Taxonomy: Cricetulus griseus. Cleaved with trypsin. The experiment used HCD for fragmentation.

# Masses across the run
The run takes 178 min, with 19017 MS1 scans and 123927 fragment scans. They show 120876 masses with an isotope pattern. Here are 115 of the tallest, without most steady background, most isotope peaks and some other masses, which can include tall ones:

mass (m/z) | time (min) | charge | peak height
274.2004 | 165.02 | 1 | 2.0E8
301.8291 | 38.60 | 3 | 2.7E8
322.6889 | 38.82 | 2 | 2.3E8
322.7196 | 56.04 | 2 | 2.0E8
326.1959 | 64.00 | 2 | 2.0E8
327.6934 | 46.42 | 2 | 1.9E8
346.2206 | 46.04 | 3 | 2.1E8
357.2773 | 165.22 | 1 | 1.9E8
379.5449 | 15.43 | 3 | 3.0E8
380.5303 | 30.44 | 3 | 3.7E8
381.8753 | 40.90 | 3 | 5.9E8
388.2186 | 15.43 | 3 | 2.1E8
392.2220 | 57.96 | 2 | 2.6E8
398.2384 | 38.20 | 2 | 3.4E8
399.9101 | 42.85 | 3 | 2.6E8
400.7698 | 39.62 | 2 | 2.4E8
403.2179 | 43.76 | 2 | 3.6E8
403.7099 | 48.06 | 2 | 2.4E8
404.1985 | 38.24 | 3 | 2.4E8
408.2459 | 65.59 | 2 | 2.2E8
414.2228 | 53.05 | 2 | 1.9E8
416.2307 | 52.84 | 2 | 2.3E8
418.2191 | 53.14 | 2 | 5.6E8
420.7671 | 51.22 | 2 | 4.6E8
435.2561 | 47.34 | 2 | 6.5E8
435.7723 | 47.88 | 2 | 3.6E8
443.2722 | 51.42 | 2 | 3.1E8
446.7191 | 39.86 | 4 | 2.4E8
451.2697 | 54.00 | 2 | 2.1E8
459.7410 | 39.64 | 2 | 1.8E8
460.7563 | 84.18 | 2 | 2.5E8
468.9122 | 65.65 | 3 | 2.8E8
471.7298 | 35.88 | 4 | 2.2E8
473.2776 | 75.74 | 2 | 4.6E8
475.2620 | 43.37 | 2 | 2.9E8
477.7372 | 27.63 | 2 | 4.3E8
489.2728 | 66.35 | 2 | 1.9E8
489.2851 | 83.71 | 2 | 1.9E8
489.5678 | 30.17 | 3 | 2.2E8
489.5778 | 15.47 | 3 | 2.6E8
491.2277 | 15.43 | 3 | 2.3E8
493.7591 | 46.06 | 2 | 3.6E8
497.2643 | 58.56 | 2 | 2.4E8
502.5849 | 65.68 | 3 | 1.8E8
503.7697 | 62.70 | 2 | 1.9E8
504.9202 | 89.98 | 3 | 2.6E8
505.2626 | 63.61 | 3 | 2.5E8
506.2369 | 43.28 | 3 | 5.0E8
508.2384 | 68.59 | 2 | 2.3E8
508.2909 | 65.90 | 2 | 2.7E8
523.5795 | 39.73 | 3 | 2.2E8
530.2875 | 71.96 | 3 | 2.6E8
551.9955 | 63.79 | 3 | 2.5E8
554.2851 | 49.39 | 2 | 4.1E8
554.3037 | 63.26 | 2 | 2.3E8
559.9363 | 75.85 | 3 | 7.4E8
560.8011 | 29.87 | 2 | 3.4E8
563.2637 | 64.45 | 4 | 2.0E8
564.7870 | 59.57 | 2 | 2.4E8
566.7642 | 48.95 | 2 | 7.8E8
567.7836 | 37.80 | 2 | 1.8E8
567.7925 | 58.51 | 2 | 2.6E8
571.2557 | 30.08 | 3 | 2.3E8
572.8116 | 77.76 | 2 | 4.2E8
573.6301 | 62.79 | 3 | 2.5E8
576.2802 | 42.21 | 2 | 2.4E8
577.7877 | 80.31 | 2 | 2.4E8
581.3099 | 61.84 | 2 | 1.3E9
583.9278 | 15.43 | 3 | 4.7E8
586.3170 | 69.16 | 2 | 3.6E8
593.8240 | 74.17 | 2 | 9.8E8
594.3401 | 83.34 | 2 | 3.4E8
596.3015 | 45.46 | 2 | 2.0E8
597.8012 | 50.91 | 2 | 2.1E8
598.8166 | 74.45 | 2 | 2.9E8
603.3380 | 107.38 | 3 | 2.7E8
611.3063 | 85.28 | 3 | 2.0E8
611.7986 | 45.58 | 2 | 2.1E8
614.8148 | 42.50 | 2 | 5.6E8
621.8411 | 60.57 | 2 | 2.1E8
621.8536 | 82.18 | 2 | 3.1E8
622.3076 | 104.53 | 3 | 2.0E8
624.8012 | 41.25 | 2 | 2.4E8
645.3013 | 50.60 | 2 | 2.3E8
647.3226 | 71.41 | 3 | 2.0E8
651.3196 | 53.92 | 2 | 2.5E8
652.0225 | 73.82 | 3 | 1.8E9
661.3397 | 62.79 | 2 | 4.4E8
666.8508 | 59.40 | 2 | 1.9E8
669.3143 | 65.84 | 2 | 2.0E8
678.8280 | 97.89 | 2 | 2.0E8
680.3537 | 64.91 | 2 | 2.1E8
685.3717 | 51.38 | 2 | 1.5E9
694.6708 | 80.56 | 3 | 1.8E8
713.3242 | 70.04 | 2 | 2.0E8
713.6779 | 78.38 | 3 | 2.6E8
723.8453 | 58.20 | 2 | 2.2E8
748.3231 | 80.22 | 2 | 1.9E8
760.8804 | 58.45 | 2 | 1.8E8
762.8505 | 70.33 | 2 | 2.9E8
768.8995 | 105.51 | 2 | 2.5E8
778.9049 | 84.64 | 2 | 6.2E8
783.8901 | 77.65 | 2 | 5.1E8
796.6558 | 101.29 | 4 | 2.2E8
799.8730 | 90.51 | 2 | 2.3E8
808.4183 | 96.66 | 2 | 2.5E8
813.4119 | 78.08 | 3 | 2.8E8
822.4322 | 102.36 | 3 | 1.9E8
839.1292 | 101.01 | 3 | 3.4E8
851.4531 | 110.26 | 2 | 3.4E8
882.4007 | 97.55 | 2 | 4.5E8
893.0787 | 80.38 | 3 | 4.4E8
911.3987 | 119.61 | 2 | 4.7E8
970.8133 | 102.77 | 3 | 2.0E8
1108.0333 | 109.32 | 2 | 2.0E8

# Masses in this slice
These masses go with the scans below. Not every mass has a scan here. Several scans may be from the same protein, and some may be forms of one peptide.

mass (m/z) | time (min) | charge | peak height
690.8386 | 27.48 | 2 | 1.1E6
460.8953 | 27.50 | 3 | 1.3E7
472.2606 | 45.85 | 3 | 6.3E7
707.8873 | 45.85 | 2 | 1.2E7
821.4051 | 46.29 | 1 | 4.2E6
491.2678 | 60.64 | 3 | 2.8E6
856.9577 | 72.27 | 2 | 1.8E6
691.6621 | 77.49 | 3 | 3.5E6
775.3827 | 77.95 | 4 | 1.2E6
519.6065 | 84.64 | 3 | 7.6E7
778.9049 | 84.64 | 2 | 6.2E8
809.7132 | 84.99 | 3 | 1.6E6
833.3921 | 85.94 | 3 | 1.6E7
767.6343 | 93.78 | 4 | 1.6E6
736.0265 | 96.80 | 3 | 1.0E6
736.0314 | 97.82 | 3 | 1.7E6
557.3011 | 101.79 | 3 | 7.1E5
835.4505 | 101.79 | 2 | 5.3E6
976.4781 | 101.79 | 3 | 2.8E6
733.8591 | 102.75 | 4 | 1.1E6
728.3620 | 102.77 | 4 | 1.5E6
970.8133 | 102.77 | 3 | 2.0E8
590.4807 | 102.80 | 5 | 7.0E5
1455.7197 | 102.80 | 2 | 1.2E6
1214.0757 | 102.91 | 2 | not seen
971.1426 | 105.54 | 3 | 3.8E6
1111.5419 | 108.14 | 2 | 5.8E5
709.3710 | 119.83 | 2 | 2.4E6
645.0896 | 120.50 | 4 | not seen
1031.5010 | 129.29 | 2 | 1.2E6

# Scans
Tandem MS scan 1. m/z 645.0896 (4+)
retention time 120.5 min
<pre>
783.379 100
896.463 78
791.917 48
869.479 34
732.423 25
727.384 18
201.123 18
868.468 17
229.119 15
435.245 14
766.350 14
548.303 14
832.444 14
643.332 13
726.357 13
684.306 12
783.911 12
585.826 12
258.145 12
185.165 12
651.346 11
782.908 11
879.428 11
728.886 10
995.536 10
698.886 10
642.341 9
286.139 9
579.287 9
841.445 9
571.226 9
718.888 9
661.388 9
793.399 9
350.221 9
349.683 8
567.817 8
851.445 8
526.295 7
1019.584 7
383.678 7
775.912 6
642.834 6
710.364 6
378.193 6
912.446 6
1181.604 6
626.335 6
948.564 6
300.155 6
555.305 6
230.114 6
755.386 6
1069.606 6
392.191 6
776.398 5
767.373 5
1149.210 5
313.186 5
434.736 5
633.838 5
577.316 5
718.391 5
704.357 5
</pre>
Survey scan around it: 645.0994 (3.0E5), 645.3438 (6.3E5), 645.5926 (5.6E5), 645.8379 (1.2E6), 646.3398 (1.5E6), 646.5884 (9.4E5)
Annotated peaks: no assignments
Best candidate: no reliable match

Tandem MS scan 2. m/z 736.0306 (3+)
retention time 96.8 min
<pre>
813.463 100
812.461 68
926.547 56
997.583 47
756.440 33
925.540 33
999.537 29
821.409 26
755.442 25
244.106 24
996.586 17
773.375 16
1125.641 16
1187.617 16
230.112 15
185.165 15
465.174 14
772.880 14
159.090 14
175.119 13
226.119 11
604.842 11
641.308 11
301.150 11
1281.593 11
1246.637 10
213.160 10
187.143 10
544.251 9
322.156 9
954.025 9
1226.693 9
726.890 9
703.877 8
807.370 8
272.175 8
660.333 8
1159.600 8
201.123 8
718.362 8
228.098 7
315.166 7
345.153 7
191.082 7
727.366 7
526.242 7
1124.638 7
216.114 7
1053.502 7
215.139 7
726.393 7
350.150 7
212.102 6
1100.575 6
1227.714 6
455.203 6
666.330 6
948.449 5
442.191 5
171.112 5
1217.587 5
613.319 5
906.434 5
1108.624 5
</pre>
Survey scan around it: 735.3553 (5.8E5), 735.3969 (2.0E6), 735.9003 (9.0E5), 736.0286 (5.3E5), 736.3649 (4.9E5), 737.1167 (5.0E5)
Annotated peaks: 660.333 is y6 | 807.370 is y7 | 906.434 is y8 | 1053.502 is y9 | 1281.593 is y11 | 641.308 is y11^2 | 213.160 is b2 | 244.106 is y4-NH3^2 | 322.156 is y6-NH3^2 | 185.165 is a2
Best candidate: VIISAPSADAPMFVM[Oxidation]GVNQDK
Confidence: probable, 90%
Source protein: Glyceraldehyde-3-phosphate dehydrogenase (GAPDH, P17244)
Apparently also in the isolation window: GWTQALGPEQLLR (2+), giving 175.119 is y1 | 345.153 is b3 | 544.251 is b5 | 755.442 is y6 | 812.461 is y7 | 925.540 is y8 | 996.586 is y9 | 1124.638 is y10

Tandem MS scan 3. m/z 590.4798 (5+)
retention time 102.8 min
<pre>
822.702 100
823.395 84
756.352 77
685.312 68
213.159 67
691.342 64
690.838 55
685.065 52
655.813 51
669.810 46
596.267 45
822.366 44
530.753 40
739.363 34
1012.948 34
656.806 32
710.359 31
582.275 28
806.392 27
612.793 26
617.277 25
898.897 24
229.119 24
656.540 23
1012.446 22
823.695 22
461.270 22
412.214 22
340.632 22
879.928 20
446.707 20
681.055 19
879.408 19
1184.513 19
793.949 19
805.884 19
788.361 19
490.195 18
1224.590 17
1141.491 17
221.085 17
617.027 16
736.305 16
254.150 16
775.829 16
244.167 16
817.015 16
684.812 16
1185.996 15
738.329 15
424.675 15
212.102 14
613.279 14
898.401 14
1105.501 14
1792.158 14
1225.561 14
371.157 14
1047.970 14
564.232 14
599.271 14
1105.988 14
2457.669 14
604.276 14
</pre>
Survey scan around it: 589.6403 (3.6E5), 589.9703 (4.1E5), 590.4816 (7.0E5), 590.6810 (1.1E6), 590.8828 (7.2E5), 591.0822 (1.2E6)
Annotated peaks: no assignments
Best candidate: unknown

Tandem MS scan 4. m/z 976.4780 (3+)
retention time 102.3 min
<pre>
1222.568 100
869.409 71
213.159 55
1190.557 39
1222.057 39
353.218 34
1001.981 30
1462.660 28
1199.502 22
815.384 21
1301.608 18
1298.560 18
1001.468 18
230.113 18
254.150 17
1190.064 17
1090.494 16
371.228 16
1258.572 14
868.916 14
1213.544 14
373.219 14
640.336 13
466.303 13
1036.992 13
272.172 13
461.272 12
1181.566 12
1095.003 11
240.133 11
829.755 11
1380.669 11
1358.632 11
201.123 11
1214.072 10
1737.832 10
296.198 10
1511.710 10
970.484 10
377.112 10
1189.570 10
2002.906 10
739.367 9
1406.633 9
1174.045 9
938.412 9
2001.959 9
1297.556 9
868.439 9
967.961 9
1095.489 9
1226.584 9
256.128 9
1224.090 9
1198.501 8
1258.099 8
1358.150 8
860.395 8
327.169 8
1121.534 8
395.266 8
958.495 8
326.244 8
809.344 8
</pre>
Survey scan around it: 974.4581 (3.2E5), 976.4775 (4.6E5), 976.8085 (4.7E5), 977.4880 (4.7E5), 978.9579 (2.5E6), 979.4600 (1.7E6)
Annotated peaks: no assignments
Best candidate: unknown

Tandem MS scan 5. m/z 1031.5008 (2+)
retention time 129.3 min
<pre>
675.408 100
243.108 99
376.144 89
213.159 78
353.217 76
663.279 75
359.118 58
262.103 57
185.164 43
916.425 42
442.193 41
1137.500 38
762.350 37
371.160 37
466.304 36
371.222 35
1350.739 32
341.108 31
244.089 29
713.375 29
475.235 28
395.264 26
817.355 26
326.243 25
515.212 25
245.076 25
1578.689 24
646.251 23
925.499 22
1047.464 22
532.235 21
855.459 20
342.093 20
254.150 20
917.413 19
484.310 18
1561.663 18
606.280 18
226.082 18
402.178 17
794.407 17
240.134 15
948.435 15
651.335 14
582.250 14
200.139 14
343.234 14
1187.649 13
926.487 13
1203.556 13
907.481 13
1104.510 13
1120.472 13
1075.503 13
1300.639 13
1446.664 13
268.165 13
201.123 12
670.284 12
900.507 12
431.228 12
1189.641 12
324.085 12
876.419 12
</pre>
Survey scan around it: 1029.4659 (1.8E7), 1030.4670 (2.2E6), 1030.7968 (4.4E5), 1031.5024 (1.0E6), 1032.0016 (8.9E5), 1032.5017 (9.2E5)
Compared with scan 2, the neutral mass is about 144.08 Da lighter. The peaks in common include scan 2's b2. Moved by the same mass: scan 2's y7 to 663.279 (y6 here), y8 to 762.350 (y7 here), y11 to 1137.500 (y10 here).
Annotated peaks: 262.103 is y2 | 376.144 is y3 | 532.235 is y5 | 663.279 is y6 | 762.350 is y7 | 1137.500 is y10 | 1578.689 is y15 | 213.159 is b2 | 326.243 is b3 | 484.310 is b5 | 925.499 is b10 | 1300.639 is b13 | 244.089 is y2-H2O | 245.076 is y2-NH3 | 359.118 is y3-NH3 | 515.212 is y5-NH3 | 646.251 is y6-NH3 | 1120.472 is y10-NH3 | 1561.663 is y15-NH3 | 395.264 is b4-H2O | 466.304 is b5-H2O | 907.481 is b10-H2O | 185.164 is a2 | 201.123 is int(IS) | 243.108 is int(NQ) | 402.178 is int(MGVN) | 442.193 is int(PSADA) | 475.235 is int(PMFV) | 606.280 is int(PMFVM)
Best candidate: VIISAPSADAPMFVMGVNQD
Confidence: probable, 90%
Source protein: Glyceraldehyde-3-phosphate dehydrogenase (GAPDH, P17244)

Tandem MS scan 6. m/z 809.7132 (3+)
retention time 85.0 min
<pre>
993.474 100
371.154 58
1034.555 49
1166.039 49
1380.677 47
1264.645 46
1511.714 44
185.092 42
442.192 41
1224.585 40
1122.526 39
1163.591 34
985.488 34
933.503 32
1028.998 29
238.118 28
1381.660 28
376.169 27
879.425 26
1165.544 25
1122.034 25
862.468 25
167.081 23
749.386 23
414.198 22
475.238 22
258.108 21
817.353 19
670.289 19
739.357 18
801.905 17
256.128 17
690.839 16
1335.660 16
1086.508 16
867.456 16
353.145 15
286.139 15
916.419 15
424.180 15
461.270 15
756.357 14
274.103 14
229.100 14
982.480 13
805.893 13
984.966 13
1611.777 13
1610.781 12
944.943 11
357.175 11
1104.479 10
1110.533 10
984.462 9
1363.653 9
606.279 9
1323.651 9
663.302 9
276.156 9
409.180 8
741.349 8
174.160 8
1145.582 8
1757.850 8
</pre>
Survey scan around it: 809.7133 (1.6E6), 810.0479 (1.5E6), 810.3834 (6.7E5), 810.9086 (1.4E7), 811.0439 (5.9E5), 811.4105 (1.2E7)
Annotated peaks: 461.270 is y4 | 739.357 is y6 | 867.456 is y7 | 982.480 is y8 | 1110.533 is y9 | 1224.585 is y10 | 1323.651 is y11 | 1380.677 is y12 | 690.839 is y12^2 | 1511.714 is y13 | 756.357 is y13^2 | 1610.781 is y14 | 805.893 is y14^2 | 1757.850 is y15 | 879.425 is y15^2 | 944.943 is y16^2 | 993.474 is y17^2 | 1028.998 is y18^2 | 1086.508 is y19^2 | 1122.034 is y20^2 | 1165.544 is y21^2 | 185.092 is b2 | 256.128 is b3 | 371.154 is b4 | 442.192 is b5 | 670.289 is b7 | 817.353 is b8 | 916.419 is b9 | 1104.479 is b11 | 1363.653 is y12-NH3 | 984.462 is y17-H2O^2 | 984.966 is y17-NH3^2 | 167.081 is b2-H2O | 238.118 is b3-H2O | 353.145 is b4-H2O | 424.180 is b5-H2O | 414.198 is a5 | 229.100 is int(PM) | 258.108 is int(ADA) | 274.103 is int(SAD) | 376.169 is int(PMF) | 475.238 is int(PMFV) | 606.279 is int(PMFVM) | 663.302 is int(PMFVMG) | 1122.526 is y20^2 iso1 | 1166.039 is y21^2 iso1 | 1611.777 is y14 iso1
Best candidate: PSADAPMFVMGVNQDKYDNSLK
Confidence: confident, 99%
Source protein: Glyceraldehyde-3-phosphate dehydrogenase (GAPDH, P17244)

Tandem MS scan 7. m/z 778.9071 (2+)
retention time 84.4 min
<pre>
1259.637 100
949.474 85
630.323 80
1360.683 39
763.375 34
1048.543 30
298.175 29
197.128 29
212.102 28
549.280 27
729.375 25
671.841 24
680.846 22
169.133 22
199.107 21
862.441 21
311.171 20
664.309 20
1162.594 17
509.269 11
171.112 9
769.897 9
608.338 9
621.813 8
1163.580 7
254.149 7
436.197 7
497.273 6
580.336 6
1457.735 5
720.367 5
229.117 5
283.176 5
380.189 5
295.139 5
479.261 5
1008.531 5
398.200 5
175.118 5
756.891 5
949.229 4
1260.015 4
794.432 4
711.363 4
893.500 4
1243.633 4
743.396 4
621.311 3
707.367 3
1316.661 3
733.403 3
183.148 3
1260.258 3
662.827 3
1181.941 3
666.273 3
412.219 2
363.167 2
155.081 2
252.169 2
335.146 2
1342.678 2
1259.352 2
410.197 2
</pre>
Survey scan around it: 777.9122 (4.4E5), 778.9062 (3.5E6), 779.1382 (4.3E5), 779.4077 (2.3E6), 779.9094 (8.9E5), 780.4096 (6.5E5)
Annotated peaks: 175.118 is y1 | 335.146 is y2 | 436.197 is y3 | 549.280 is y4 | 664.309 is y5 | 763.375 is y6 | 862.441 is y7 | 949.474 is y8 | 1048.543 is y9 | 1162.594 is y10 | 1259.637 is y11 | 630.323 is y11^2 | 1360.683 is y12 | 680.846 is y12^2 | 1457.735 is y13 | 729.375 is y13^2 | 197.128 is b2 | 298.175 is b3 | 509.269 is b5 | 608.338 is b6 | 794.432 is b8 | 893.500 is b9 | 1008.531 is b10 | 621.311 is y11-H2O^2 | 621.813 is y11-NH3^2 | 1342.678 is y12-H2O | 671.841 is y12-H2O^2 | 720.367 is y13-H2O^2 | 169.133 is a2 | 769.897 is precursor-H2O^2 | 171.112 is int(PT-CO) | 199.107 is int(PT) | 212.102 is int(PN) | 229.117 is int(DL) | 311.171 is int(PNV) | 398.200 is int(PNVS) | 412.219 is int(TPNV) | 497.273 is int(PNVSV)
Best candidate: VPTPNVSVVDLTC[Carbamidomethyl]R
Confidence: confident, 99%
Source protein: Glyceraldehyde-3-phosphate dehydrogenase (GAPDH, P17244)

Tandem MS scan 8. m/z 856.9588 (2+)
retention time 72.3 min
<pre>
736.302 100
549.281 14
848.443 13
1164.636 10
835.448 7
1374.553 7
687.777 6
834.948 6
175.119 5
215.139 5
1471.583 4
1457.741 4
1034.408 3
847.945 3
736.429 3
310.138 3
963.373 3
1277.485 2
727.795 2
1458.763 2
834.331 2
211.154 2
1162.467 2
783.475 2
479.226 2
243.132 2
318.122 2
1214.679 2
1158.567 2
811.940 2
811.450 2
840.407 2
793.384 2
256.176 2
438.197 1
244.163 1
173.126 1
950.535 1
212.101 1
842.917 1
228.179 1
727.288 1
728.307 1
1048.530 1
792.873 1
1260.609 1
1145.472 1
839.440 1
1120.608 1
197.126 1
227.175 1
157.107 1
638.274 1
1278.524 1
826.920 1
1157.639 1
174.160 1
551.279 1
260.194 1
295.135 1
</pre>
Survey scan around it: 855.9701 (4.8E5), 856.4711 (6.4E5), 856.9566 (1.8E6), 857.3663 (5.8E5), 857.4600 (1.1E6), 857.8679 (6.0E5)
Against scan 7, the neutral mass is about 156.10 Da heavier. Recurring here: scan 7's y1, y4 and y13. Moved by the same mass: scan 7's b8 to 950.535 (b9 here), b10 to 1164.636 (b11 here).
Annotated peaks: 175.119 is y1 | 549.281 is y4 | 1457.741 is y13 | 256.176 is b2 | 950.535 is b9 | 1164.636 is b11 | 157.107 is y1-H2O | 318.122 is y2-NH3 | 228.179 is a2 | 847.945 is precursor-H2O^2 | 848.443 is precursor-NH3^2
Best candidate: RVPTPNVSVVDLTC[Carbamidomethyl]R
Confidence: likely, 80%
Source protein: Glyceraldehyde-3-phosphate dehydrogenase (GAPDH, P17244), if the peptide is right

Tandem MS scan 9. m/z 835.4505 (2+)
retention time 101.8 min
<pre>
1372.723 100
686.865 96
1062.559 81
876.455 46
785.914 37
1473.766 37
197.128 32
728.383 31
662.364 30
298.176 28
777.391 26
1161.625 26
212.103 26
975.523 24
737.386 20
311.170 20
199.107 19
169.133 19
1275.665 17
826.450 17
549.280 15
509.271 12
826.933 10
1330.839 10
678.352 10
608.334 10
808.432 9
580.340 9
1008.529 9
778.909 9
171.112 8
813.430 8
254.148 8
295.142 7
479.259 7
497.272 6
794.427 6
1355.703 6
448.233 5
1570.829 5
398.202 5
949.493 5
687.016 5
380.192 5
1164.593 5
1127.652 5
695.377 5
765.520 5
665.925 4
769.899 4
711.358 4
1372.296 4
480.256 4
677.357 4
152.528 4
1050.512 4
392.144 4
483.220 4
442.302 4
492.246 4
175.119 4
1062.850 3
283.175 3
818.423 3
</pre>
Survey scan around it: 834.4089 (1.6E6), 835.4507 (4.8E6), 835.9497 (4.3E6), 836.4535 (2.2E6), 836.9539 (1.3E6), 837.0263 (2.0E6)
Compared with scan 7, this peptide measures about 113.09 Da heavier. Shared peaks include scan 7's b2, b3, b5, b6 and b10. Moved by the same mass: scan 7's y2 to 448.233 (y3 here), y3 to 549.280 (y4 here), y4 to 662.364 (y5 here), y5 to 777.391 (y6 here), y6 to 876.455 (y7 here).
Annotated peaks: 448.233 is y3 | 549.280 is y4 | 662.364 is y5 | 777.391 is y6 | 876.455 is y7 | 975.523 is y8 | 1062.559 is y9 | 1161.625 is y10 | 1275.665 is y11 | 1372.723 is y12 | 686.865 is y12^2 | 1473.766 is y13 | 737.386 is y13^2 | 1570.829 is y14 | 785.914 is y14^2 | 197.128 is b2 | 298.176 is b3 | 509.271 is b5 | 608.334 is b6 | 695.377 is b7 | 1008.529 is b10 | 769.899 is b14^2 | 479.259 is y8-H2O^2 | 1355.703 is y12-NH3 | 728.383 is y13-H2O^2 | 492.246 is b5-NH3 | 677.357 is b7-H2O | 678.352 is b7-NH3 | 169.133 is a2 | 580.340 is a6 | 826.450 is precursor-H2O^2 | 826.933 is precursor-NH3^2 | 171.112 is int(PT-CO) | 199.107 is int(PT) | 212.103 is int(PN) | 311.170 is int(PNV) | 398.202 is int(PNVS) | 497.272 is int(PNVSV)
Best candidate: VPTPNVSVVDLTC[Carbamidomethyl]RL
Confidence: confident, 99%
Source protein: Glyceraldehyde-3-phosphate dehydrogenase (GAPDH, P17244)

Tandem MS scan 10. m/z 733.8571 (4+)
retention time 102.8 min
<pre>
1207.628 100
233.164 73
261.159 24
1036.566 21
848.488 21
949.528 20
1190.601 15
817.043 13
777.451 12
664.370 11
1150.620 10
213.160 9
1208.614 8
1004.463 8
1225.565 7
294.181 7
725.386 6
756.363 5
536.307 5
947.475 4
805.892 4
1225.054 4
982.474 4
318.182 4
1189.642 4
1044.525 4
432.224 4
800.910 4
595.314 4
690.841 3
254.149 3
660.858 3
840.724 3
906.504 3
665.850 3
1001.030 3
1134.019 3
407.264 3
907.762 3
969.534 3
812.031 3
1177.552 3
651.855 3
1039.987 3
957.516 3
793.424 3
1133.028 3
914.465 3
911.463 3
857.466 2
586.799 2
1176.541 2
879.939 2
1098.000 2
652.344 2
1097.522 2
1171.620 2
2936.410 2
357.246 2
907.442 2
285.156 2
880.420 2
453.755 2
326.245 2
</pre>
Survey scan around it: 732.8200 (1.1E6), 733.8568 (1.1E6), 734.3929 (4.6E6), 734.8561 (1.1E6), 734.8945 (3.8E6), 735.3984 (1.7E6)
Annotated peaks: 982.474 is y8 | 690.841 is y12^2 | 756.363 is y13^2 | 805.892 is y14^2 | 1133.028 is y20^2 | 1176.541 is y21^2 | 1225.054 is y22^2 | 817.043 is y22^3 | 840.724 is y23^3 | 907.442 is y25^3 | 213.160 is b2 | 326.245 is b3 | 947.475 is b10 | 1044.525 is b11 | 1097.522 is b21^2 | 1225.565 is y22^2 iso1
Best candidate: VIISAPSADAPMFVMGVNQDKYDNSLK plus a sodium ion in place of a proton (+21.982 Da), site not determined
Confidence: possible, 40%
Source protein: Glyceraldehyde-3-phosphate dehydrogenase (GAPDH, P17244), if the peptide is right

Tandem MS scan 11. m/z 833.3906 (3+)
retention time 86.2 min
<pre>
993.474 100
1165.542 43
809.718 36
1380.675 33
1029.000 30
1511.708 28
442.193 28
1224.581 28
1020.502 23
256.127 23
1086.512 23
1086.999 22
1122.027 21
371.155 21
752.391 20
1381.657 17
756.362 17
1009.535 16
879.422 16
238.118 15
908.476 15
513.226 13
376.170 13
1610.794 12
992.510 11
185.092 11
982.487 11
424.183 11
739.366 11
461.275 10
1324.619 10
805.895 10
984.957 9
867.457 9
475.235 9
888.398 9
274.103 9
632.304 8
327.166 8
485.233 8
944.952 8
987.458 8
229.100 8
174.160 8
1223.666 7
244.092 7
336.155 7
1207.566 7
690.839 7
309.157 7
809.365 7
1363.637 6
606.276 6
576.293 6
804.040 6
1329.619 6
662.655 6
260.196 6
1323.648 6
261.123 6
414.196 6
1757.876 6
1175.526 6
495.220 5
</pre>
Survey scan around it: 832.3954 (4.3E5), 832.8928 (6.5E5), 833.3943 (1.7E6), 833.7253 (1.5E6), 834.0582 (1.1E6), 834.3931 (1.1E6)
Relative to scan 6, the neutral mass is about 71.03 Da heavier. Recurring here: that scan's y15, y15^2, y16^2, y17^2, y18^2, y19^2, y20^2 and y21^2. Moved by the same mass: scan 6's b2 to 256.127 (b3 here), b3 to 327.166 (b4 here), b4 to 442.193 (b5 here), b5 to 513.226 (b6 here), b8 to 888.398 (b9 here).
Annotated peaks: 260.196 is y2 | 461.275 is y4 | 576.293 is y5 | 739.366 is y6 | 867.457 is y7 | 982.487 is y8 | 1224.581 is y10 | 1323.648 is y11 | 1380.675 is y12 | 690.839 is y12^2 | 1511.708 is y13 | 756.362 is y13^2 | 1610.794 is y14 | 805.895 is y14^2 | 1757.876 is y15 | 879.422 is y15^2 | 944.952 is y16^2 | 993.474 is y17^2 | 1029.000 is y18^2 | 1086.512 is y19^2 | 1122.027 is y20^2 | 1165.542 is y21^2 | 809.718 is y22^3 | 256.127 is b3 | 327.166 is b4 | 442.193 is b5 | 513.226 is b6 | 888.398 is b9 | 987.458 is b10 | 1175.526 is b12 | 1207.566 is y10-NH3 | 1363.637 is y12-NH3 | 984.957 is y17-NH3^2 | 1020.502 is y18-NH3^2 | 238.118 is b3-H2O | 309.157 is b4-H2O | 424.183 is b5-H2O | 495.220 is b6-H2O | 414.196 is a5 | 485.233 is a6 | 185.092 is int(PS) | 229.100 is int(PM) | 244.092 is int(QD) | 274.103 is int(SAD) | 371.155 is int(PSAD) | 376.170 is int(PMF) | 475.235 is int(PMFV) | 606.276 is int(PMFVM)
Best candidate: APSADAPMFVMGVNQDKYDNSLK
Confidence: confident, 99%
Source protein: Glyceraldehyde-3-phosphate dehydrogenase (GAPDH, P17244)

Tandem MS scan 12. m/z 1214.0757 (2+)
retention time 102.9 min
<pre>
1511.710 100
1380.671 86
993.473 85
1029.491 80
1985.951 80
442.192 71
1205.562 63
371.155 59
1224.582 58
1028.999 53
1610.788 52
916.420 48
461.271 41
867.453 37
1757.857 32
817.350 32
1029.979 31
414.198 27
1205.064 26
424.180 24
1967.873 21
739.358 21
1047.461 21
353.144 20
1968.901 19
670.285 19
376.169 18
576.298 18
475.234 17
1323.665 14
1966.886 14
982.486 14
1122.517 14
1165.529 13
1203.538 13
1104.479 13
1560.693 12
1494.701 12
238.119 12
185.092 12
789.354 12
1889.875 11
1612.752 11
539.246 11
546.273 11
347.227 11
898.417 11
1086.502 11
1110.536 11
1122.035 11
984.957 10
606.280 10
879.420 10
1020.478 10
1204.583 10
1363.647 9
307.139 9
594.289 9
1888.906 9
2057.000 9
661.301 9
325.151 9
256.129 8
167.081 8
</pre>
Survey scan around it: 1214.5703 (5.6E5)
Same neutral mass as scan 6, at another charge, but 18 min later. The peaks in common include scan 6's y14, y15, y15^2, y17^2, y18^2, y19^2, y20^2 and y21^2.
Annotated peaks: 347.227 is y3 | 461.271 is y4 | 576.298 is y5 | 739.358 is y6 | 867.453 is y7 | 982.486 is y8 | 1110.536 is y9 | 1224.582 is y10 | 1323.665 is y11 | 1380.671 is y12 | 1511.710 is y13 | 1610.788 is y14 | 1757.857 is y15 | 879.420 is y15^2 | 1888.906 is y16 | 1985.951 is y17 | 993.473 is y17^2 | 2057.000 is y18 | 1028.999 is y18^2 | 1086.502 is y19^2 | 1122.035 is y20^2 | 1165.529 is y21^2 | 185.092 is b2 | 256.129 is b3 | 371.155 is b4 | 442.192 is b5 | 539.246 is b6 | 670.285 is b7 | 817.350 is b8 | 916.420 is b9 | 1047.461 is b10 | 1104.479 is b11 | 1203.538 is b12 | 1560.693 is b15 | 1966.886 is b18 | 1363.647 is y12-NH3 | 1494.701 is y13-NH3 | 1968.901 is y17-NH3 | 984.957 is y17-NH3^2 | 1020.478 is y18-NH3^2 | 167.081 is b2-H2O | 238.119 is b3-H2O | 353.144 is b4-H2O | 424.180 is b5-H2O | 898.417 is b9-H2O | 414.198 is a5 | 789.354 is a8 | 1205.064 is precursor-H2O^2 | 1205.562 is precursor-NH3^2 | 376.169 is int(PMF) | 475.234 is int(PMFV) | 606.280 is int(PMFVM) | 1967.873 is b18 iso1
Best candidate: PSADAPMFVMGVNQDKYDNSLK
Confidence: probable, 90%
Source protein: Glyceraldehyde-3-phosphate dehydrogenase (GAPDH, P17244)

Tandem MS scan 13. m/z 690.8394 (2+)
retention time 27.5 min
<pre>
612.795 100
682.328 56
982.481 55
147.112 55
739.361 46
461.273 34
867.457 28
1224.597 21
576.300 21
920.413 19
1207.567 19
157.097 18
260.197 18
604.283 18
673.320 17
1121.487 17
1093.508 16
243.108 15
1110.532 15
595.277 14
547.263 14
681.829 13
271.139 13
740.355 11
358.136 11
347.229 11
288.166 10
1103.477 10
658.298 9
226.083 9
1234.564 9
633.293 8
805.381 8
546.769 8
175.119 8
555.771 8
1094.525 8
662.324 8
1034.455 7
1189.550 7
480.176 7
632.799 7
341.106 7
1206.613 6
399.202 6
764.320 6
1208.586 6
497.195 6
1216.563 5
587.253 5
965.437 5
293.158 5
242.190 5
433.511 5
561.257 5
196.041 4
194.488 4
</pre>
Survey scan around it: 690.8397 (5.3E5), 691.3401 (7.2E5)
Relative to scan 6, this peptide measures about 1046.45 Da lighter. Shared peaks include that scan's y4, y6, y7, y8, y9 and y10.
Annotated peaks: 147.112 is y1 | 260.197 is y2 | 347.229 is y3 | 461.273 is y4 | 576.300 is y5 | 739.361 is y6 | 867.457 is y7 | 982.481 is y8 | 1110.532 is y9 | 555.771 is y9^2 | 1224.597 is y10 | 612.795 is y10^2 | 662.324 is y11^2 | 157.097 is b2 | 271.139 is b3 | 399.202 is b4 | 805.381 is b7 | 920.413 is b8 | 1034.455 is b9 | 1121.487 is b10 | 1234.564 is b11 | 1093.508 is y9-NH3 | 546.769 is y9-H2O^2 | 547.263 is y9-NH3^2 | 1207.567 is y10-NH3 | 604.283 is y10-NH3^2 | 497.195 is b5-NH3 | 1103.477 is b10-H2O | 1216.563 is b11-H2O | 681.829 is precursor-H2O^2 | 682.328 is precursor-NH3^2 | 243.108 is int(NQ) | 358.136 is int(NQD)
Best candidate: GVNQDKYDNSLK
Confidence: confident, 99%
Source protein: Glyceraldehyde-3-phosphate dehydrogenase (GAPDH, P17244)

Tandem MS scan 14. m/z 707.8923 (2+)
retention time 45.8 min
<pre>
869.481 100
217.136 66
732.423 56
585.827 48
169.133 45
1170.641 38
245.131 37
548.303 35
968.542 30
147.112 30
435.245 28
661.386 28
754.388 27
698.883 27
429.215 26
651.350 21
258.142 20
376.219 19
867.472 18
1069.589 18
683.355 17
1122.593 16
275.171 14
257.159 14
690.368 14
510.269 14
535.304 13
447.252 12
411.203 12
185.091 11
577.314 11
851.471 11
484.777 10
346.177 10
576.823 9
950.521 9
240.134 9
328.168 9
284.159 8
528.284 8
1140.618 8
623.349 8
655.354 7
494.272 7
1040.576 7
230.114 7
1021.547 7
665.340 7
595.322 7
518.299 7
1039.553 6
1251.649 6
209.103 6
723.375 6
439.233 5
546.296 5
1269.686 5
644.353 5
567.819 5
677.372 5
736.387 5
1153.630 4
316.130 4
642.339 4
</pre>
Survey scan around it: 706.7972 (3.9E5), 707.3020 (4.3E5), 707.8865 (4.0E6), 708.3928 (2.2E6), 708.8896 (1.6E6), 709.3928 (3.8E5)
Annotated peaks: 147.112 is y1 | 275.171 is y2 | 376.219 is y3 | 447.252 is y4 | 548.303 is y5 | 661.386 is y6 | 732.423 is y7 | 869.481 is y8 | 435.245 is y8^2 | 484.777 is y9^2 | 1069.589 is y10 | 535.304 is y10^2 | 1170.641 is y11 | 585.827 is y11^2 | 651.350 is y12^2 | 245.131 is b2 | 346.177 is b3 | 546.296 is b5 | 683.355 is b6 | 754.388 is b7 | 867.472 is b8 | 1039.553 is b10 | 1140.618 is b11 | 257.159 is y2-H2O | 258.142 is y2-NH3 | 644.353 is y6-NH3 | 851.471 is y8-H2O | 1153.630 is y11-NH3 | 576.823 is y11-H2O^2 | 577.314 is y11-NH3^2 | 642.339 is y12-H2O^2 | 328.168 is b3-H2O | 429.215 is b4-H2O | 528.284 is b5-H2O | 665.340 is b6-H2O | 736.387 is b7-H2O | 950.521 is b9-H2O | 1021.547 is b10-H2O | 1122.593 is b11-H2O | 1251.649 is b12-NH3 | 217.136 is a2 | 518.299 is a5 | 655.354 is a6 | 698.883 is precursor-H2O^2 | 209.103 is int(HA) | 230.114 is int(TQ)
Best candidate: LMTTVHAITATQK
Confidence: confident, 99%
Source protein: Glyceraldehyde-3-phosphate dehydrogenase (GAPDH, P17244)

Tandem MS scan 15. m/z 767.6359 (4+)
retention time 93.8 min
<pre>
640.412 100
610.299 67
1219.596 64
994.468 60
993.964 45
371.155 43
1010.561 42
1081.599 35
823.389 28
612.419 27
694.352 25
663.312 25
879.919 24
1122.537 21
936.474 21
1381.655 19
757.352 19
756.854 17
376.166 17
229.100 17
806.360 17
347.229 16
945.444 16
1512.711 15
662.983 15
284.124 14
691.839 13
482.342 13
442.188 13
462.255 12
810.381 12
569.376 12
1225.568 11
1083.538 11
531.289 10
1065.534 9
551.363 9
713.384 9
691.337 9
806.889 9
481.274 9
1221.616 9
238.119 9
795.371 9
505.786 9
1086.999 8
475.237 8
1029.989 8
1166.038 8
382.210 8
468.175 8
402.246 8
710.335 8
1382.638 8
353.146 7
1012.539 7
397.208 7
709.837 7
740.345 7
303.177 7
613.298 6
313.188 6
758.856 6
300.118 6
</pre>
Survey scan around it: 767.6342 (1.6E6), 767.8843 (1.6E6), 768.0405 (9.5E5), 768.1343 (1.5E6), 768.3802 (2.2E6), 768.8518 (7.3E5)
Annotated peaks: 347.229 is y3 | 462.255 is y4 | 740.345 is y6 | 1225.568 is y10 | 613.298 is y10^2 | 1381.655 is y12 | 691.337 is y12^2 | 1512.711 is y13 | 756.854 is y13^2 | 879.919 is y15^2 | 945.444 is y16^2 | 993.964 is y17^2 | 662.983 is y17^3 | 1086.999 is y19^2 | 1166.038 is y21^2 | 482.342 is b4 | 569.376 is b5 | 640.412 is b6 | 1010.561 is b10 | 505.786 is b10^2 | 1081.599 is b11 | 551.363 is b5-H2O | 612.419 is a6 | 229.100 is int(PM) | 284.124 is int(DAP) | 371.155 is int(PSAD) | 376.166 is int(PMF) | 475.237 is int(PMFV) | 663.312 is y17^3 iso1 | 691.839 is y12^2 iso1 | 757.352 is y13^2 iso1 | 994.468 is y17^2 iso1
Best candidate: RVIISAPSADAPMFVMGVNQDKYDN[Deamidated]SLK
Confidence: confident, 98%
Source protein: Glyceraldehyde-3-phosphate dehydrogenase (GAPDH, P17244)

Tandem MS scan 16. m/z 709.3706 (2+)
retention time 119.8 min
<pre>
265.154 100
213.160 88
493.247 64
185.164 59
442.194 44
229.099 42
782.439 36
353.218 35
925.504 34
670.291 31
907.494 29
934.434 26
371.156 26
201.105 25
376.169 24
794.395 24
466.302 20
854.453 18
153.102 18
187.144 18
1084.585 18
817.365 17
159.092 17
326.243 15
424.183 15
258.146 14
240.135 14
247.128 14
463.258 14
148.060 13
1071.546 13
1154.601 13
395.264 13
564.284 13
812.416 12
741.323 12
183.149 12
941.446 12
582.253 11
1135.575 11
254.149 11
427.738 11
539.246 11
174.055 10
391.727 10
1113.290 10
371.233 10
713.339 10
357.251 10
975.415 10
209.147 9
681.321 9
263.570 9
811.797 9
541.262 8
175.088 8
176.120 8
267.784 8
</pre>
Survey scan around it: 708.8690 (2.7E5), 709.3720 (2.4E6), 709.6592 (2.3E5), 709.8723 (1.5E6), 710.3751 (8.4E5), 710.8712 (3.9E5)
Against scan 5, this peptide measures about 644.26 Da lighter. Shared peaks include that scan's b2, b3 and b10. Moved by the same mass: scan 5's y10 to 493.247 (y4 here), y15 to 934.434 (y9 here).
Annotated peaks: 265.154 is y2 | 493.247 is y4 | 564.284 is y5 | 934.434 is y9 | 213.160 is b2 | 326.243 is b3 | 854.453 is b9 | 925.504 is b10 | 395.264 is b4-H2O | 466.302 is b5-H2O | 907.494 is b10-H2O | 1135.575 is b12-H2O | 185.164 is a2 | 201.105 is int(PM-CO) | 229.099 is int(PM) | 371.156 is int(PSAD) | 376.169 is int(PMF) | 442.194 is int(PSADA) | 539.246 is int(PSADAP)
Best candidate: VIISAPSADAPMFV
Confidence: likely, 75%
Other possibilities: VILSAPSADAPMFV - unlikely, 10%
Source protein: Glyceraldehyde-3-phosphate dehydrogenase (GAPDH, P17244)

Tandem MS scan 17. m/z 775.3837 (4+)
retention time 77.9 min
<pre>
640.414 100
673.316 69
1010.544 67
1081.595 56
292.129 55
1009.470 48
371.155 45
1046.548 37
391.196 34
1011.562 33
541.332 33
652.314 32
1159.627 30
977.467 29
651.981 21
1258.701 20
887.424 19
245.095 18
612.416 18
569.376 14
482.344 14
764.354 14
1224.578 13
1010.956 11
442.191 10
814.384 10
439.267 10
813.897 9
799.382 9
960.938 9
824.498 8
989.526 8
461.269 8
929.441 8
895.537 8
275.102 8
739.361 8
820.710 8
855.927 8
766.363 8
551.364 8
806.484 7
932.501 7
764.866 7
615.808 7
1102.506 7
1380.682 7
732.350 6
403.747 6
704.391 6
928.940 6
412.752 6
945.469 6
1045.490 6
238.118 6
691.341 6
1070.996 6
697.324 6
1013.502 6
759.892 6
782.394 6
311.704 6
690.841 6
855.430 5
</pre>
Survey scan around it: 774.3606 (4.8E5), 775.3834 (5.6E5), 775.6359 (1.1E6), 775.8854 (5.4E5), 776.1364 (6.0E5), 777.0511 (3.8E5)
Against scan 15, the neutral mass is about 30.99 Da heavier. Recurring here: scan 15's b4, b5, b6 and b11. Moved by the same mass, divided by the ion's charge: scan 15's y16^2 to 960.938, y17^2 to 1009.470, y17^3 to 673.316, y19^2 to 1102.506.
Annotated peaks: 461.269 is y4 | 739.361 is y6 | 1224.578 is y10 | 1380.682 is y12 | 690.841 is y12^2 | 764.354 is y13^2 | 813.897 is y14^2 | 887.424 is y15^2 | 960.938 is y16^2 | 1009.470 is y17^2 | 673.316 is y17^3 | 1102.506 is y19^2 | 482.344 is b4 | 569.376 is b5 | 640.414 is b6 | 824.498 is b8 | 412.752 is b8^2 | 895.537 is b9 | 1081.595 is b11 | 855.430 is y15-CH4SO^2 | 928.940 is y16-CH4SO^2 | 977.467 is y17-CH4SO^2 | 551.364 is b5-H2O | 311.704 is b6-H2O^2 | 806.484 is b8-H2O | 403.747 is b8-H2O^2 | 439.267 is b9-H2O^2 | 612.416 is a6 | 245.095 is int(PM[Oxidation]) | 371.155 is int(PSAD) | 442.191 is int(PSADA) | 691.341 is y12^2 iso1 | 855.927 is y15-CH4SO^2 iso1 | 929.441 is y16-CH4SO^2 iso1
Best candidate: RVIISAPSADAPM[Oxidation]FVM[Oxidation]GVNQDKYDNSLK
Confidence: confident, 99%
Source protein: Glyceraldehyde-3-phosphate dehydrogenase (GAPDH, P17244)

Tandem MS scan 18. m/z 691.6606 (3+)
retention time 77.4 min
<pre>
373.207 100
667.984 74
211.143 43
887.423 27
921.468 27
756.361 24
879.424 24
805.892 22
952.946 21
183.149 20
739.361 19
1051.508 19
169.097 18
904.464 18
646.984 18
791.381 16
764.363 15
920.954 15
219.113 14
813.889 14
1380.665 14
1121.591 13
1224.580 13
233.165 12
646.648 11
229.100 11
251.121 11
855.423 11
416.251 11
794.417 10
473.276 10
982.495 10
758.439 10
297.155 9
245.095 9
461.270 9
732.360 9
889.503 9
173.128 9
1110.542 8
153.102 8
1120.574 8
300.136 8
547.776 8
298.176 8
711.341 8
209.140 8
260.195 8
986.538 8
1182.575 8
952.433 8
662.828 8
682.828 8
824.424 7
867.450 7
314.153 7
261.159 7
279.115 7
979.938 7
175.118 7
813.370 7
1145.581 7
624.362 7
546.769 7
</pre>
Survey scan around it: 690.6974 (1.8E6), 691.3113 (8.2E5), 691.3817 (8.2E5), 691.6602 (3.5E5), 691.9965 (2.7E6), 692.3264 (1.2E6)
Relative to scan 17, this peptide measures about 1025.55 Da lighter. The peaks in common include that scan's y4, y6, y10, y12, y13^2, y14^2 and y15^2.
Annotated peaks: 260.195 is y2 | 461.270 is y4 | 739.361 is y6 | 867.450 is y7 | 982.495 is y8 | 1110.542 is y9 | 1224.580 is y10 | 1380.665 is y12 | 764.363 is y13^2 | 813.889 is y14^2 | 887.423 is y15^2 | 952.946 is y16^2 | 667.984 is y17^3 | 169.097 is b2 | 300.136 is b3 | 546.769 is y9-H2O^2 | 732.360 is y13-CH4SO^2 | 855.423 is y15-CH4SO^2
Best candidate: APMFVM[Oxidation]GVNQDKYDNSLK
Confidence: probable, 90%
Other possibilities: APM[Oxidation]FVMGVNQDKYDNSLK - unlikely, 5%
Source protein: Glyceraldehyde-3-phosphate dehydrogenase (GAPDH, P17244)

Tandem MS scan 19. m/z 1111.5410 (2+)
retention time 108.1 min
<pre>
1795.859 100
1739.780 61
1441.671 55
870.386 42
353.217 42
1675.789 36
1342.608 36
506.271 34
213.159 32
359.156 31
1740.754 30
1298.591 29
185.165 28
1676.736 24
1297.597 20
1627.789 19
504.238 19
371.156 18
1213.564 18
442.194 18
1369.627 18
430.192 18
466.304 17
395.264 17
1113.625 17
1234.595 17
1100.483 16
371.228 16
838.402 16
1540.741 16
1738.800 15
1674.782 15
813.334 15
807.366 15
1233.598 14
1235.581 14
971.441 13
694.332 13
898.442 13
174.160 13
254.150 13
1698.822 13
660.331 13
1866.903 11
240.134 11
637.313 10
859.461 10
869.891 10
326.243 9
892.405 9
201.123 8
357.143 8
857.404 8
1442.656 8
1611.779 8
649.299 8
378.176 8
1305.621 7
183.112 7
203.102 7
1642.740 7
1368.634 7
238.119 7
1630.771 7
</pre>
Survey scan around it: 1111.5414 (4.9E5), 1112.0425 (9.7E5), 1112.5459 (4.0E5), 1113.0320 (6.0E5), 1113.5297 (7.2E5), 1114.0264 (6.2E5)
Compared with scan 2, this peptide measures about 16.00 Da heavier. Shared peaks include scan 2's b2, y6 and y7. Shifted by that mass, divided by the ion's charge: that scan's y11 to 1297.597, y11^2 to 649.299.
Annotated peaks: 504.238 is y4 | 660.331 is y6 | 807.366 is y7 | 1297.597 is y11 | 649.299 is y11^2 | 1368.634 is y12 | 869.891 is y16^2 | 213.159 is b2 | 326.243 is b3 | 1233.598 is y11-CH4SO | 1674.782 is y16-CH4SO | 395.264 is b4-H2O | 466.304 is b5-H2O | 185.165 is a2 | 1234.595 is y11-CH4SO iso1 | 1298.591 is y11 iso1
Best candidate: VIISAPSADAPM[Oxidation]FVM[Oxidation]GVNQDK
Confidence: probable, 90%
Source protein: Glyceraldehyde-3-phosphate dehydrogenase (GAPDH, P17244)

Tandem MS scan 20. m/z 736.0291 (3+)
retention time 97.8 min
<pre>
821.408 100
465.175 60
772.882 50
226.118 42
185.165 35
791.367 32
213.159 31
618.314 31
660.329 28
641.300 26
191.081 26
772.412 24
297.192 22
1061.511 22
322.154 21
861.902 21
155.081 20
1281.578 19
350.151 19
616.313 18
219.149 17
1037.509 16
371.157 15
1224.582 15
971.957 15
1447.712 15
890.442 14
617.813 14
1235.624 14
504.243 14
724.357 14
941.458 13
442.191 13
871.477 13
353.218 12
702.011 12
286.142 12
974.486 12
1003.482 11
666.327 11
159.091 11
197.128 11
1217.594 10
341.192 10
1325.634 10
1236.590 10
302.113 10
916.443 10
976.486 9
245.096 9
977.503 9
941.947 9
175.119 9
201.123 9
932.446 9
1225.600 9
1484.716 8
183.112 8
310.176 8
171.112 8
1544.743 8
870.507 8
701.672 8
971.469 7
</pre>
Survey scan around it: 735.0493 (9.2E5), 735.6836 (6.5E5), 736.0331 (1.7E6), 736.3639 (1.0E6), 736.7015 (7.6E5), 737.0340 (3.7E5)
The same precursor as scan 2. A modification may sit on another residue here, which would move the fragments between the two sites. The peaks in common include that scan's b2, y6, y11 and y11^2.
Annotated peaks: 504.243 is y4 | 660.329 is y6 | 791.367 is y7 | 890.442 is y8 | 1037.509 is y9 | 1281.578 is y11 | 641.300 is y11^2 | 861.902 is y16^2 | 213.159 is b2 | 322.154 is y6-NH3^2 | 1217.594 is y11-CH4SO | 185.165 is a2 | 371.157 is int(PSAD) | 442.191 is int(PSADA)
Best candidate: VIISAPSADAPM[Oxidation]FVMGVNQDK
Confidence: probable, 90%
Source protein: Glyceraldehyde-3-phosphate dehydrogenase (GAPDH, P17244)

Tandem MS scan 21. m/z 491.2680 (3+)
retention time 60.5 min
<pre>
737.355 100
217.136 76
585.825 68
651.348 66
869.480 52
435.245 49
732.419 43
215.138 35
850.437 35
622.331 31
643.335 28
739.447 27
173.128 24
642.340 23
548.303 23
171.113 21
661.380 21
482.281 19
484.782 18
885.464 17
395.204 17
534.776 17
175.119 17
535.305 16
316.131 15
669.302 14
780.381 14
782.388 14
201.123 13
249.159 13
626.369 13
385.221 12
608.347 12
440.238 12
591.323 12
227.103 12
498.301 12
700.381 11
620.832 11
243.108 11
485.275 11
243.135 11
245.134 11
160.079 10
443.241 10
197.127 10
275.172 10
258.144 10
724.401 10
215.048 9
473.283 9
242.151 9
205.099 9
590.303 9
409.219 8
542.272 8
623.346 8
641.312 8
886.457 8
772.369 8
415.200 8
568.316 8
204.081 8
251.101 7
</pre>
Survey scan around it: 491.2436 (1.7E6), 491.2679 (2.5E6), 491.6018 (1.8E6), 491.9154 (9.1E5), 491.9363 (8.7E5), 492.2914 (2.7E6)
Compared with scan 14, this peptide measures about 57.01 Da heavier. Recurring here: that scan's y6, y7, y8, y8^2, y9^2, y10^2, y11^2 and y12^2.
Annotated peaks: 275.172 is y2 | 548.303 is y5 | 661.380 is y6 | 732.419 is y7 | 869.480 is y8 | 435.245 is y8^2 | 484.782 is y9^2 | 535.305 is y10^2 | 585.825 is y11^2 | 651.348 is y12^2 | 171.113 is b2 | 258.144 is y2-NH3 | 642.340 is y12-H2O^2 | 590.303 is b12-H2O^2 | 409.219 is int(TVHA)
Best candidate: GLMTTVHAITATQK
Confidence: confident, 99%
Source protein: Glyceraldehyde-3-phosphate dehydrogenase (GAPDH, P17244)

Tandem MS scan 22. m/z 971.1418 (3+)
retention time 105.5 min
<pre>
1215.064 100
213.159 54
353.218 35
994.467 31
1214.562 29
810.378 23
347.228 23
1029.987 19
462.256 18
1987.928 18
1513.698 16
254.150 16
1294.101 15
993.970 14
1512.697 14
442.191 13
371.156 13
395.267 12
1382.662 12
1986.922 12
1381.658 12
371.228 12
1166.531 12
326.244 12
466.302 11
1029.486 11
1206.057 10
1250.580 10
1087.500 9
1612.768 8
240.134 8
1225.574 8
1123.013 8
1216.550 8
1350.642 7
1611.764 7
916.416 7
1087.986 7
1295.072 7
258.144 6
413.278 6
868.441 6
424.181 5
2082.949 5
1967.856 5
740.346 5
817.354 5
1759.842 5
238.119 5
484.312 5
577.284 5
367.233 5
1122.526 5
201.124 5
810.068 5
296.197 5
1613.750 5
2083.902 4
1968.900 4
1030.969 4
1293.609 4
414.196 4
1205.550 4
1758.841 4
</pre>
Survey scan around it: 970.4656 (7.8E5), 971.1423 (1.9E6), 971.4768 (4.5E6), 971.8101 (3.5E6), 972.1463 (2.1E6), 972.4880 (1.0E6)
Relative to scan 15, the neutral mass is about 156.11 Da lighter. Shared peaks include that scan's y3, y4, y6, y10, y12, y13 and y17^2. Moved by the same mass: that scan's b6 to 484.312 (b5 here).
Annotated peaks: 347.228 is y3 | 462.256 is y4 | 577.284 is y5 | 740.346 is y6 | 868.441 is y7 | 1225.574 is y10 | 1381.658 is y12 | 1512.697 is y13 | 1611.764 is y14 | 1758.841 is y15 | 1986.922 is y17 | 993.970 is y17^2 | 1029.486 is y18^2 | 1122.526 is y20^2 | 1214.562 is y22^2 | 1293.609 is y24^2 | 213.159 is b2 | 326.244 is b3 | 413.278 is b4 | 484.312 is b5 | 1968.900 is y17-H2O | 1205.550 is y22-H2O^2 | 1206.057 is y22-NH3^2 | 395.267 is b4-H2O | 466.302 is b5-H2O | 371.156 is int(PSAD) | 442.191 is int(PSADA) | 994.467 is y17^2 iso1 | 1029.987 is y18^2 iso1 | 1382.662 is y12 iso1 | 1513.698 is y13 iso1 | 1612.768 is y14 iso1 | 1759.842 is y15 iso1 | 1987.928 is y17 iso1
Best candidate: VIISAPSADAPMFVMGVNQDKYDN[Deamidated]SLK
Confidence: confident, 99%
Source protein: Glyceraldehyde-3-phosphate dehydrogenase (GAPDH, P17244)

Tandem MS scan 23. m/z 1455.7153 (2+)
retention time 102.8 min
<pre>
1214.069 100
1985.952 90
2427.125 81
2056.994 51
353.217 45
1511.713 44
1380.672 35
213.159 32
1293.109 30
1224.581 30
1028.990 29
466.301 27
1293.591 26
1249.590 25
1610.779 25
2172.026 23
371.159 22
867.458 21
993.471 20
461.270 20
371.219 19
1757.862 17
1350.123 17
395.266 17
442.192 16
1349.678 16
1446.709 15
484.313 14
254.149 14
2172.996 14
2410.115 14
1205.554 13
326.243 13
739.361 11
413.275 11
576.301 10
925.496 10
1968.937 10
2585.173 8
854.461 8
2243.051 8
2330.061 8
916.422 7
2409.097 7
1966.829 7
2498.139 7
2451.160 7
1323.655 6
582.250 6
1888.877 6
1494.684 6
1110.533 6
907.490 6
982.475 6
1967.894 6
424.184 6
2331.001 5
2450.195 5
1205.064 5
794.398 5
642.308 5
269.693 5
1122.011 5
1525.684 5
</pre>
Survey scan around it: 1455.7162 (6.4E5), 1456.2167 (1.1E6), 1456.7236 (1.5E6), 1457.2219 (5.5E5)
Relative to scan 22, the neutral mass is about 0.99 Da lighter. Recurring here: scan 22's b2, b3, b4 and b5. Moved by the same mass: scan 22's y4 to 461.270, y5 to 576.301, y6 to 739.361, y7 to 867.458, y10 to 1224.581.
Annotated peaks: 461.270 is y4 | 576.301 is y5 | 739.361 is y6 | 867.458 is y7 | 982.475 is y8 | 1110.533 is y9 | 1224.581 is y10 | 1323.655 is y11 | 1380.672 is y12 | 1511.713 is y13 | 1610.779 is y14 | 1757.862 is y15 | 1888.877 is y16 | 1985.952 is y17 | 993.471 is y17^2 | 2056.994 is y18 | 1028.990 is y18^2 | 2172.026 is y19 | 2243.051 is y20 | 1122.011 is y20^2 | 2330.061 is y21 | 2427.125 is y22 | 1214.069 is y22^2 | 2498.139 is y23 | 1249.590 is y23^2 | 2585.173 is y24 | 1293.109 is y24^2 | 213.159 is b2 | 326.243 is b3 | 413.275 is b4 | 484.313 is b5 | 854.461 is b9 | 925.496 is b10 | 2450.195 is b23 | 1494.684 is y13-NH3 | 1968.937 is y17-NH3 | 2409.097 is y22-H2O | 2410.115 is y22-NH3 | 1205.064 is y22-H2O^2 | 1205.554 is y22-NH3^2 | 395.266 is b4-H2O | 466.301 is b5-H2O | 907.490 is b10-H2O | 1446.709 is precursor-H2O^2 | 442.192 is int(PSADA)
Best candidate: VIISAPSADAPMFVMGVNQDKYDNSLK
Confidence: confident, 99%
Source protein: Glyceraldehyde-3-phosphate dehydrogenase (GAPDH, P17244)

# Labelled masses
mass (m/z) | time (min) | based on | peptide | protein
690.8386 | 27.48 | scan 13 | GVNQDKYDNSLK | GAPDH
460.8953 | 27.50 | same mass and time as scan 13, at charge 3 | GVNQDKYDNSLK | GAPDH
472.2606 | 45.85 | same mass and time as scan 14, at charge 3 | LMTTVHAITATQK | GAPDH
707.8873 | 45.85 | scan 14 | LMTTVHAITATQK | GAPDH
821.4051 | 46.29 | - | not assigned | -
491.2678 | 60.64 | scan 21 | GLMTTVHAITATQK | GAPDH
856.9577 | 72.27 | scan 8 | RVPTPNVSVVDLTC[Carbamidomethyl]R (uncertain) | GAPDH, if the peptide is right
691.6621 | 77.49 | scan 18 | APMFVM[Oxidation]GVNQDKYDNSLK (site uncertain) | GAPDH
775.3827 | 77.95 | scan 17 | RVIISAPSADAPM[Oxidation]FVM[Oxidation]GVNQDKYDNSLK | GAPDH
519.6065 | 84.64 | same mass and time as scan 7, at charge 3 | VPTPNVSVVDLTC[Carbamidomethyl]R | GAPDH
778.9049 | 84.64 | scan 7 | VPTPNVSVVDLTC[Carbamidomethyl]R | GAPDH
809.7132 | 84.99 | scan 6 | PSADAPMFVMGVNQDKYDNSLK | GAPDH
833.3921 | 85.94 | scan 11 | APSADAPMFVMGVNQDKYDNSLK | GAPDH
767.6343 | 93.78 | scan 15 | RVIISAPSADAPMFVMGVNQDKYDN[Deamidated]SLK | GAPDH
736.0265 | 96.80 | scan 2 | VIISAPSADAPMFVM[Oxidation]GVNQDK | GAPDH
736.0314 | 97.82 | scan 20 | VIISAPSADAPM[Oxidation]FVMGVNQDK | GAPDH
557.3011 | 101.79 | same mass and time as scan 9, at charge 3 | VPTPNVSVVDLTC[Carbamidomethyl]RL | GAPDH
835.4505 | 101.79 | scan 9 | VPTPNVSVVDLTC[Carbamidomethyl]RL | GAPDH
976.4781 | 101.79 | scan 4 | not assigned | -
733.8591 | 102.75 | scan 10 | VIISAPSADAPMFVMGVNQDKYDNSLK with a sodium ion in place of a proton (+21.982 Da); the site is not settled (only a guess) | GAPDH, if the peptide is right
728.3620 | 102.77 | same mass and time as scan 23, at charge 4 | VIISAPSADAPMFVMGVNQDKYDNSLK | GAPDH
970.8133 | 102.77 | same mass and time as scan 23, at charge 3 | VIISAPSADAPMFVMGVNQDKYDNSLK | GAPDH
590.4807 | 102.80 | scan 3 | not assigned | -
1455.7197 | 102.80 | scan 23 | VIISAPSADAPMFVMGVNQDKYDNSLK | GAPDH
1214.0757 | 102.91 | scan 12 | PSADAPMFVMGVNQDKYDNSLK | GAPDH
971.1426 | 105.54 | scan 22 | VIISAPSADAPMFVMGVNQDKYDN[Deamidated]SLK | GAPDH
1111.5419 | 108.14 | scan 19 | VIISAPSADAPM[Oxidation]FVM[Oxidation]GVNQDK | GAPDH
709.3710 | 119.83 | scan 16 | VIISAPSADAPMFV (I or L uncertain) | GAPDH
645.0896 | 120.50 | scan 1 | not assigned | -
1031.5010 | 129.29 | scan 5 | VIISAPSADAPMFVMGVNQD | GAPDH

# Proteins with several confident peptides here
- Scans 2, 5, 6, 7, 9, 11, 12, 13, 14, 15, 16, 17, 18, 19, 20, 21, 22 and 23: 13 peptides of Glyceraldehyde-3-phosphate dehydrogenase (GAPDH, P17244). These scans cover residues 116-143, 171-184 and 233-247 of its 333 residues. Scans 8 and 10 may belong here too.